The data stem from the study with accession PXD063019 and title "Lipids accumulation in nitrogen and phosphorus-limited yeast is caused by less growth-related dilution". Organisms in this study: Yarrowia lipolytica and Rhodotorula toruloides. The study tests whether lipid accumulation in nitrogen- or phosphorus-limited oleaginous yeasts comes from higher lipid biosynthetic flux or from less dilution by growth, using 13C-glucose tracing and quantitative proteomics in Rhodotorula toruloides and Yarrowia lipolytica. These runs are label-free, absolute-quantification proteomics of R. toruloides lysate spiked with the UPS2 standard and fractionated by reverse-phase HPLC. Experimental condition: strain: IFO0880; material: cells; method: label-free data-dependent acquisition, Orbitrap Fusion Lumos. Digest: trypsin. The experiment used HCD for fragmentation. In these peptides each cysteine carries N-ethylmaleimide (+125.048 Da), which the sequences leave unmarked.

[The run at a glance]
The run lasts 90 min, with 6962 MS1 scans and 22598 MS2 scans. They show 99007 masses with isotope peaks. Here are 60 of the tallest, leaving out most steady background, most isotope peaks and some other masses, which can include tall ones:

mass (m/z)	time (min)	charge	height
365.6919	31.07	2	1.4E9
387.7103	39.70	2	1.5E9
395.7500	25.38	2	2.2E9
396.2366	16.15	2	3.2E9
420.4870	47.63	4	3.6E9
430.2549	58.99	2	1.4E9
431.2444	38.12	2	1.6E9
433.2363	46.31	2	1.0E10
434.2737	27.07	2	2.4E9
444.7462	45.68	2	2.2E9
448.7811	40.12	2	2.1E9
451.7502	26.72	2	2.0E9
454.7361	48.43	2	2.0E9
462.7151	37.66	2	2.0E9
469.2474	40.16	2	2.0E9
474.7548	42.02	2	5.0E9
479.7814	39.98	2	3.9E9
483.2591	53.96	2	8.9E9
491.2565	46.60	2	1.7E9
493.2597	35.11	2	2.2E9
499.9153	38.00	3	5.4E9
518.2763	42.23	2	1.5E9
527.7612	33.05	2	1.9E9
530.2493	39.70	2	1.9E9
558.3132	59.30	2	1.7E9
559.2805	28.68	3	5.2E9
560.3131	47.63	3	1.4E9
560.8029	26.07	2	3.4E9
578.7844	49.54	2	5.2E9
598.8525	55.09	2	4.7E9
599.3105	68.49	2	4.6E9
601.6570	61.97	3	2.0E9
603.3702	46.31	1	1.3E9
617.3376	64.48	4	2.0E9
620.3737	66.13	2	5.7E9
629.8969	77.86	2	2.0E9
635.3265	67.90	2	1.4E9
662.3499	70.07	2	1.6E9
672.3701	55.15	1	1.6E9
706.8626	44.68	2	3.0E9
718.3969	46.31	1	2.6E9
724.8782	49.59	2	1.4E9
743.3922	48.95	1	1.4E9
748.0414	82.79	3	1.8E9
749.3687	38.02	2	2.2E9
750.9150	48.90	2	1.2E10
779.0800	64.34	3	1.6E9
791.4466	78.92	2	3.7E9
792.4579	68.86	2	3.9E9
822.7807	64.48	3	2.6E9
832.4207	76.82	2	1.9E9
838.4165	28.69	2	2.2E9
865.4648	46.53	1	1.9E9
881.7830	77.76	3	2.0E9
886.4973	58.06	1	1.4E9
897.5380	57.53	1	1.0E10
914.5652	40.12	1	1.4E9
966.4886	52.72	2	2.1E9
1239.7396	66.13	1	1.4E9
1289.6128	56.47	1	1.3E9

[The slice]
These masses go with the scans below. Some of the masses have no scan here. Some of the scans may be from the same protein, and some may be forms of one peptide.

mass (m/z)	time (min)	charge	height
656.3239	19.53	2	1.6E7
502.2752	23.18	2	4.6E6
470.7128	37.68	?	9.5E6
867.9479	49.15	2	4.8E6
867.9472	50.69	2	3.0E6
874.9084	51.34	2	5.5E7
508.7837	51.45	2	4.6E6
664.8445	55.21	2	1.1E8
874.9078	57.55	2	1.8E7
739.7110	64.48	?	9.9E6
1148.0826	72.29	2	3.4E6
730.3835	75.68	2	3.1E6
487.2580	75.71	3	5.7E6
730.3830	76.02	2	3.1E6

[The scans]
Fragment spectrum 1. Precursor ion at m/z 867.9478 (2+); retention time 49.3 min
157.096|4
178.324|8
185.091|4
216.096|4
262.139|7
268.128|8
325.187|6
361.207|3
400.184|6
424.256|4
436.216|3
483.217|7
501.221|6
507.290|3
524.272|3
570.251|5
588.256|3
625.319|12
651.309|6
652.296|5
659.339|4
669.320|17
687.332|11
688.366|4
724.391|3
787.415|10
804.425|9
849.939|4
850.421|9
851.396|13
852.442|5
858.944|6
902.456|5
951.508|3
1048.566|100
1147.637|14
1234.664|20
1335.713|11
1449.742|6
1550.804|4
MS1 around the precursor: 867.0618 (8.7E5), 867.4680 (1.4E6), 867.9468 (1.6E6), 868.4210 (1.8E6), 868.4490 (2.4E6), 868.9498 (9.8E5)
Likeliest peptide: PSTNTSVPVQVTYVDK (prob. 99%)
From: DUF7918 domain-containing protein (AAT19DRAFT_12297, A0A2T0AFT9)
What each peak is:
mz,ion
157.096,a(2)
185.091,b(2)
216.096,int. TN
262.139,y(2)
268.128,b(3)-H2O
325.187,int. PVQ
361.207,y(3)
400.184,b(4)
424.256,int. VPVQ
483.217,b(5)-H2O
501.221,b(5)
524.272,y(4)
570.251,b(6)-H2O
588.256,b(6)
625.319,y(5)
659.339,a(7)
669.320,b(7)-H2O
687.332,b(7)
688.366,int. PVQVTY
724.391,y(6)
852.442,y(7)
858.944,p-H2O^2
951.508,y(8)
1048.566,y(9)
1147.637,y(10)
1234.664,y(11)
1335.713,y(12)
1449.742,y(13)
1550.804,y(14)

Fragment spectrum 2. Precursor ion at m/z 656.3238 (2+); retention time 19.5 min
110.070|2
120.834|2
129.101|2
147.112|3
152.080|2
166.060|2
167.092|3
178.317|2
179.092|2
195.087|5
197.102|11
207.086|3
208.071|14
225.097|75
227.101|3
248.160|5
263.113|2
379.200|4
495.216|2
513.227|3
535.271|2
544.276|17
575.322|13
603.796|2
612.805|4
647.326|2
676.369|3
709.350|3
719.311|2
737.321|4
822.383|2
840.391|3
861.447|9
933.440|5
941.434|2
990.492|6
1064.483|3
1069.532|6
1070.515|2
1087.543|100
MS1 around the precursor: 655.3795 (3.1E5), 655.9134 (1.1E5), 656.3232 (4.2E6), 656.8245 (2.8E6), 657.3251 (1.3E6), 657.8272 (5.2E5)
Likeliest peptide: SHPEGQTPVMTK (prob. 99%)
From: acetylglutamate kinase (FGENESH: predicted gene_10.67, A0A0K3CIA0)
What each peak is:
mz,ion
110.070,immonium H
129.101,y(1)-H2O
147.112,y(1)
197.102,a(2)
207.086,b(2)-H2O
225.097,b(2)
227.101,int. PE
248.160,y(2)
379.200,y(3)
513.227,int. PEGQT
535.271,y(10)-H2O^2
544.276,y(10)^2
575.322,y(5)
603.796,y(11)-H2O^2
612.805,y(11)^2
676.369,y(6)
719.311,b(7)-H2O
737.321,b(7)
861.447,y(8)
933.440,b(9)
990.492,y(9)
1064.483,b(10)
1069.532,y(10)-H2O
1070.515,y(10)-NH3
1087.543,y(10)

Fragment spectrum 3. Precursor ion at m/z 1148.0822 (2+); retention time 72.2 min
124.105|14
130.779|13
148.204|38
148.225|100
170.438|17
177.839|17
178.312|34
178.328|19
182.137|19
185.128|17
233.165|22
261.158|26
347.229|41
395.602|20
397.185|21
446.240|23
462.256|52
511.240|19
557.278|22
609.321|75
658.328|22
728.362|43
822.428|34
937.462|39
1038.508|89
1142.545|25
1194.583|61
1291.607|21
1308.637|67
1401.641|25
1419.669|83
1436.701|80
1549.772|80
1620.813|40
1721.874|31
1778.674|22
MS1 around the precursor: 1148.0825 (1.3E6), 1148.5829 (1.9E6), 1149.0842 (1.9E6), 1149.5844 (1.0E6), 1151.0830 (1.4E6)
Likeliest peptide: FLANQTAIQNGVTDNVFN(deam)SIK (prob. 99%)
From: acetylglutamate kinase (FGENESH: predicted gene_10.67, A0A0K3CIA0)
What each peak is:
mz,ion
185.128,int. LA
233.165,a(2)
261.158,b(2)
347.229,y(3)
446.240,b(4)
462.256,y(4)
557.278,b(5)-NH3
609.321,y(5)
658.328,b(6)-NH3
728.362,b(7)-H2O
822.428,y(7)
937.462,y(8)
1038.508,y(9)
1194.583,y(11)
1291.607,y(12)-NH3
1308.637,y(12)
1419.669,y(13)-NH3
1436.701,y(13)
1549.772,y(14)
1620.813,y(15)
1721.874,y(16)

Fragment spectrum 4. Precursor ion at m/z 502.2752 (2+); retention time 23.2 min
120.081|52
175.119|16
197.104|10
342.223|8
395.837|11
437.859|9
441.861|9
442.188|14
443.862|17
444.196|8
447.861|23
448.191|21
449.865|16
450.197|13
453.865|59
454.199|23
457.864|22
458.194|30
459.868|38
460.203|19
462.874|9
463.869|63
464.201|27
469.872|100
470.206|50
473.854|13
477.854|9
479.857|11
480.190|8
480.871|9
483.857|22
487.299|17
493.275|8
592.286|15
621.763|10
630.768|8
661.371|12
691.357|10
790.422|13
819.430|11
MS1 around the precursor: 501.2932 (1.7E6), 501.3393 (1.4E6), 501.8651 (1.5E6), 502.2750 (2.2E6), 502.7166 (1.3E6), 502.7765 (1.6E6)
Likeliest peptide: GRVVWSSGR (prob. 85%)
From: Bulb-type lectin domain-containing protein (AAT19DRAFT_11995, A0A2T0AF01)
What each peak is:
mz,ion
175.119,y(1)
197.104,b(2)-NH3
493.275,p-H2O^2
592.286,y(5)
691.357,y(6)
790.422,y(7)

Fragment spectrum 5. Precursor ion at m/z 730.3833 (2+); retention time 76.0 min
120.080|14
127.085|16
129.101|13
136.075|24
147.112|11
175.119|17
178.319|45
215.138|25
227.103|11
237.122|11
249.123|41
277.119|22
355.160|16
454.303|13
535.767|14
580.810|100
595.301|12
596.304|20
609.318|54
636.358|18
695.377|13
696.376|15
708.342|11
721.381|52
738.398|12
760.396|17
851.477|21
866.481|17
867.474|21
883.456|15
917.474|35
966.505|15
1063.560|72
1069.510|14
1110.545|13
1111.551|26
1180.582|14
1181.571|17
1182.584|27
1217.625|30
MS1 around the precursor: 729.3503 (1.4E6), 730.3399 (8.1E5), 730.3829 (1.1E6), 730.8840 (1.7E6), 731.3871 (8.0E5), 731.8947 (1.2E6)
Likeliest peptide: ELGPPDLCHIIK (prob. 99%)
From: Chaps family protein (FGENESH: predicted gene_3.645, A0A0K3CBT8)
What each peak is:
mz,ion
129.101,y(1)-H2O
147.112,y(1)
215.138,a(2)
580.810,y(9)^2
609.318,y(10)^2
721.381,p-H2O^2
738.398,y(5)
851.477,y(6)
966.505,y(7)
1063.560,y(8)
1217.625,y(10)

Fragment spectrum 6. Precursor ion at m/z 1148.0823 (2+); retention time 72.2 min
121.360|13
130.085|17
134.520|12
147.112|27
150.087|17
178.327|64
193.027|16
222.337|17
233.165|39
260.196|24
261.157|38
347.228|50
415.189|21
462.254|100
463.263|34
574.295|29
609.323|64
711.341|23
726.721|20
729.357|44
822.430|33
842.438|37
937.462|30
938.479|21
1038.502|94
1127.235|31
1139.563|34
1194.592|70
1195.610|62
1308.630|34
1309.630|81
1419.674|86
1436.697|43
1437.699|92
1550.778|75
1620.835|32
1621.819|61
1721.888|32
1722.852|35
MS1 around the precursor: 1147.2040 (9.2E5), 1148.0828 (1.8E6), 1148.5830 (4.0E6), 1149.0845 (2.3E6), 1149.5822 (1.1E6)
Same precursor as scan 3 and at about the same time. Shared peaks include scan 3's y(7), y(8), y(9), y(11), y(12), y(13), y(15) and y(16).
Likeliest peptide: FLANQTAIQNGVTDNVFN(deam)SIK (prob. 99%)
From: acetylglutamate kinase (FGENESH: predicted gene_10.67, A0A0K3CIA0)
What each peak is:
mz,ion
130.085,y(1)-NH3
147.112,y(1)
233.165,a(2)
260.196,y(2)
261.157,b(2)
347.228,y(3)
415.189,int. ANQT
462.254,y(4)
574.295,b(5)
609.323,y(5)
729.357,b(7)-NH3
822.430,y(7)
842.438,b(8)-NH3
937.462,y(8)
1038.502,y(9)
1139.563,p-NH3^2
1194.592,y(11)
1308.630,y(12)
1419.674,y(13)-NH3
1436.697,y(13)
1620.835,y(15)
1721.888,y(16)

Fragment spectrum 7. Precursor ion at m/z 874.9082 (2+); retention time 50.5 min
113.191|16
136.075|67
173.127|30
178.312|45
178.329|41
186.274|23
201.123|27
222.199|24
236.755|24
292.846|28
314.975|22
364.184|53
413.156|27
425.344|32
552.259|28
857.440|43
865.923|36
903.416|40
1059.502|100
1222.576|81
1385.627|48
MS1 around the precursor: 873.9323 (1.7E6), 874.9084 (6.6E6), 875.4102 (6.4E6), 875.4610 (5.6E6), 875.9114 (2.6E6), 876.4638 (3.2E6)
Likeliest peptide: SLYYYGVQDAGEVER (prob. 90%)
From: acetylglutamate kinase (FGENESH: predicted gene_10.67, A0A0K3CIA0)
What each peak is:
mz,ion
136.075,immonium Y
173.127,a(2)
201.123,b(2)
364.184,b(3)
903.416,y(8)
1059.502,y(10)
1222.576,y(11)
1385.627,y(12)

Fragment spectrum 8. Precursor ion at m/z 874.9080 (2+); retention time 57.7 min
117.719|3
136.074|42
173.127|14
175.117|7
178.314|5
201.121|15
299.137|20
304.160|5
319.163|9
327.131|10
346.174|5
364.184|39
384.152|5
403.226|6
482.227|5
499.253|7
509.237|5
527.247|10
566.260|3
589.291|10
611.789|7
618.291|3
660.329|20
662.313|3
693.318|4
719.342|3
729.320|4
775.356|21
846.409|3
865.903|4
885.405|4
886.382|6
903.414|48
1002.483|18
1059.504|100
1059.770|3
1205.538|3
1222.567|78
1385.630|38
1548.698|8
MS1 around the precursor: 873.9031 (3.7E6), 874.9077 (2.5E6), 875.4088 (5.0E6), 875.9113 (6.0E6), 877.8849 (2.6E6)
The same precursor as scan 7, but 7 min later. Recurring here: scan 7's b(2), b(3), y(8), y(10), y(11) and y(12).
Likeliest peptide: SLYYYGVQDAGEVER (prob. 99%)
From: acetylglutamate kinase (FGENESH: predicted gene_10.67, A0A0K3CIA0)
What each peak is:
mz,ion
136.074,immonium Y
173.127,a(2)
175.117,y(1)
201.121,b(2)
299.137,int. YY-CO
304.160,y(2)
327.131,int. YY
346.174,b(3)-H2O
364.184,b(3)
384.152,int. YYG
403.226,y(3)
499.253,a(4)
509.237,b(4)-H2O
527.247,b(4)
589.291,y(5)
611.789,y(11)^2
660.329,y(6)
693.318,y(12)^2
729.320,b(6)-H2O
775.356,y(7)
846.409,b(7)
865.903,p-H2O^2
885.405,y(8)-H2O
886.382,y(8)-NH3
903.414,y(8)
1002.483,y(9)
1059.504,y(10)
1205.538,y(11)-NH3
1222.567,y(11)
1385.630,y(12)
1548.698,y(13)

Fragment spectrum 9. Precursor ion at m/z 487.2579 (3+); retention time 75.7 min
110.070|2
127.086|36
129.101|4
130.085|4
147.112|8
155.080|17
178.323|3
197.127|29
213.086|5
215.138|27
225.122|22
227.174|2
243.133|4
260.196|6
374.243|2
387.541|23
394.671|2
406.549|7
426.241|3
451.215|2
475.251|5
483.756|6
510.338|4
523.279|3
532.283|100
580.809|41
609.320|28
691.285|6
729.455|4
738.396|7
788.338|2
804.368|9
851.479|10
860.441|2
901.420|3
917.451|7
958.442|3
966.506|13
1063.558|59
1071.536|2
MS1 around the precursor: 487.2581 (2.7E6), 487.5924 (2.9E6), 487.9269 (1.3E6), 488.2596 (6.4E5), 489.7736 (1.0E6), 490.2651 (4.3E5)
The same neutral mass as scan 5, at another charge and at about the same time. The peaks in common include that scan's y(1), y(5), y(6), y(7), y(8), y(9)^2 and y(10)^2.
Likeliest peptide: ELGPPDLCHIIK (prob. 99%)
From: Chaps family protein (FGENESH: predicted gene_3.645, A0A0K3CBT8)
What each peak is:
mz,ion
110.070,immonium H
127.086,int. GP-CO
129.101,y(1)-H2O
130.085,y(1)-NH3
147.112,y(1)
155.080,int. GP
213.086,int. PD
215.138,a(2)
225.122,b(2)-H2O
227.174,int. II
243.133,b(2)
260.196,y(2)
387.541,y(9)^3
406.549,y(10)^3
426.241,y(6)^2
483.756,y(7)^2
510.338,y(4)
523.279,y(8)-H2O^2
532.283,y(8)^2
580.809,y(9)^2
609.320,y(10)^2
691.285,int. PDLCH
738.396,y(5)
788.338,int. PPDLCH
804.368,int. PDLCHI
851.479,y(6)
966.506,y(7)
1063.558,y(8)

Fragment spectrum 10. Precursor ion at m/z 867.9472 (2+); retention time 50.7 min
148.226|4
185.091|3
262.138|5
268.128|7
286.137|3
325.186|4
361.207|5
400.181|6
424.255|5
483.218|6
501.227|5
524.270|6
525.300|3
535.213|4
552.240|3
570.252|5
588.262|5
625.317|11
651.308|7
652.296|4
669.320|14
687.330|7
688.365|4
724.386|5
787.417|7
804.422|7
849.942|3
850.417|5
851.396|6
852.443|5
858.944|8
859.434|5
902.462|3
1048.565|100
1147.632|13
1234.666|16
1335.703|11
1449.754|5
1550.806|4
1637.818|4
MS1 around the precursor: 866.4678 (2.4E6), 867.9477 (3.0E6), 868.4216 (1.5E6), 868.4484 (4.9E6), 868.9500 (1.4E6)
Same precursor as scan 1. Recurring here: that scan's y(6), y(7), y(9), y(10), y(11), y(12), y(13) and y(14).
Likeliest peptide: PSTNTSVPVQVTYVDK (prob. 99%)
From: DUF7918 domain-containing protein (AAT19DRAFT_12297, A0A2T0AFT9)
What each peak is:
mz,ion
185.091,b(2)
262.138,y(2)
268.128,b(3)-H2O
286.137,b(3)
325.186,int. PVQ
361.207,y(3)
400.181,b(4)
424.255,int. VPVQ
483.218,b(5)-H2O
501.227,b(5)
524.270,y(4)
525.300,int. PVQVT
570.252,b(6)-H2O
588.262,b(6)
625.317,y(5)
669.320,b(7)-H2O
687.330,b(7)
688.365,int. PVQVTY
724.386,y(6)
852.443,y(7)
858.944,p-H2O^2
859.434,p-NH3^2
1048.565,y(9)
1147.632,y(10)
1234.666,y(11)
1335.703,y(12)
1449.754,y(13)
1550.806,y(14)

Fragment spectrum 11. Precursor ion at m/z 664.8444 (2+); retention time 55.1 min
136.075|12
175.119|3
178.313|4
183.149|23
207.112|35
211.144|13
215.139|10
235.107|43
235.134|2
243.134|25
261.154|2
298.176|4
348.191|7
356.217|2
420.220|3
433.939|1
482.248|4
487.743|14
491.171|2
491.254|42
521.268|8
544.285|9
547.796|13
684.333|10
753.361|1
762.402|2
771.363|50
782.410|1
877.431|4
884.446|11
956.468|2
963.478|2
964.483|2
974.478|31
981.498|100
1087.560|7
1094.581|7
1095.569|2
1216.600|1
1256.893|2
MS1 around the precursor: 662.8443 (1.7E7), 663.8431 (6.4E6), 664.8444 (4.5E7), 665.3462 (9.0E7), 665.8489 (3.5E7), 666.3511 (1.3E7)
Likeliest peptide: AYLPISYTSSAR (prob. 99%)
From: acetylglutamate kinase (FGENESH: predicted gene_10.67, A0A0K3CIA0)
What each peak is:
mz,ion
136.075,immonium Y
175.119,y(1)
183.149,int. LP-CO
207.112,a(2)
211.144,int. LP
235.107,b(2)
298.176,int. PIS
348.191,b(3)
420.220,y(4)
482.248,y(9)-H2O^2
491.254,y(9)^2
521.268,y(5)
547.796,y(10)^2
684.333,y(6)
771.363,y(7)
884.446,y(8)
981.498,y(9)
1094.581,y(10)
Likely interfering peptide: IELPDGTTLENK [z=2] - b(2) 243.134, y(2) 261.154, b(3) 356.217, y(7) 762.402, y(8) 877.431, y(9) 974.478, y(10) 1087.560, y(11) 1216.600

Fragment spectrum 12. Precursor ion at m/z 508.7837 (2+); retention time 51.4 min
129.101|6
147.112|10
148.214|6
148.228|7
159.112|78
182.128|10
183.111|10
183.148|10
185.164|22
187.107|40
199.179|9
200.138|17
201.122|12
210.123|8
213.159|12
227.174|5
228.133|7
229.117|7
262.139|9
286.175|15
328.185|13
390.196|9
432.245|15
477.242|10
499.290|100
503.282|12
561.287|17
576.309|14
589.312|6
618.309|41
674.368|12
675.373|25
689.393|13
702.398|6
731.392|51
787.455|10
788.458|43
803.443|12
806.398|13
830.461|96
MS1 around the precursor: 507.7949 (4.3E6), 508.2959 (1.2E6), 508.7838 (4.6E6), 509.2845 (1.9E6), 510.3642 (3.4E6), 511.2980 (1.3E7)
Likeliest peptide: SVVIDLGADK (prob. 99%)
From: acetylglutamate kinase (FGENESH: predicted gene_10.67, A0A0K3CIA0)
What each peak is:
mz,ion
129.101,y(1)-H2O
147.112,y(1)
159.112,a(2)
185.164,int. VI-CO
187.107,b(2)
201.122,int. ID-CO
213.159,int. VI
229.117,int. ID
262.139,y(2)
286.175,b(3)
328.185,int. VID
390.196,y(4)
503.282,y(5)
618.309,y(6)
731.392,y(7)
830.461,y(8)

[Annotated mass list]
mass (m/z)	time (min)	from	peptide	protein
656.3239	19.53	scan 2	SHPEGQTPVMTK	acetylglutamate kinase (A0A0K3CIA0)
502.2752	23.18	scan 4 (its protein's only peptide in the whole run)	GRVVWSSGR	Bulb-type lectin domain-containing protein (A0A2T0AF01) (rests on one peptide)
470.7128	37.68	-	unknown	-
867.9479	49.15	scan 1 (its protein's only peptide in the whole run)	PSTNTSVPVQVTYVDK	DUF7918 domain-containing protein (A0A2T0AFT9) (rests on one peptide)
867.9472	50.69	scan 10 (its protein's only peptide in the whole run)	PSTNTSVPVQVTYVDK	DUF7918 domain-containing protein (A0A2T0AFT9) (rests on one peptide)
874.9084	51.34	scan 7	SLYYYGVQDAGEVER	acetylglutamate kinase (A0A0K3CIA0)
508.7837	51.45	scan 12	SVVIDLGADK	acetylglutamate kinase (A0A0K3CIA0)
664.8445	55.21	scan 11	AYLPISYTSSAR	acetylglutamate kinase (A0A0K3CIA0)
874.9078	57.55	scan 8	SLYYYGVQDAGEVER	acetylglutamate kinase (A0A0K3CIA0)
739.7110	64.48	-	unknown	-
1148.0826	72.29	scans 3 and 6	FLANQTAIQNGVTDNVFN(deam)SIK	acetylglutamate kinase (A0A0K3CIA0)
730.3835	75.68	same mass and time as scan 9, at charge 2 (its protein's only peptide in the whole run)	ELGPPDLCHIIK	Chaps family protein (A0A0K3CBT8) (rests on one peptide)
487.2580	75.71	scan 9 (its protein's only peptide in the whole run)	ELGPPDLCHIIK	Chaps family protein (A0A0K3CBT8) (rests on one peptide)
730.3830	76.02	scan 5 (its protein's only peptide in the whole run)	ELGPPDLCHIIK	Chaps family protein (A0A0K3CBT8) (rests on one peptide)

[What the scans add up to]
- Scans 2, 3, 6, 7, 8, 11 and 12: 5 peptides of acetylglutamate kinase (FGENESH: predicted gene_10.67, A0A0K3CIA0). These scans cover residues 422-454, 488-502, 516-527 and 672-681 of its 909 residues.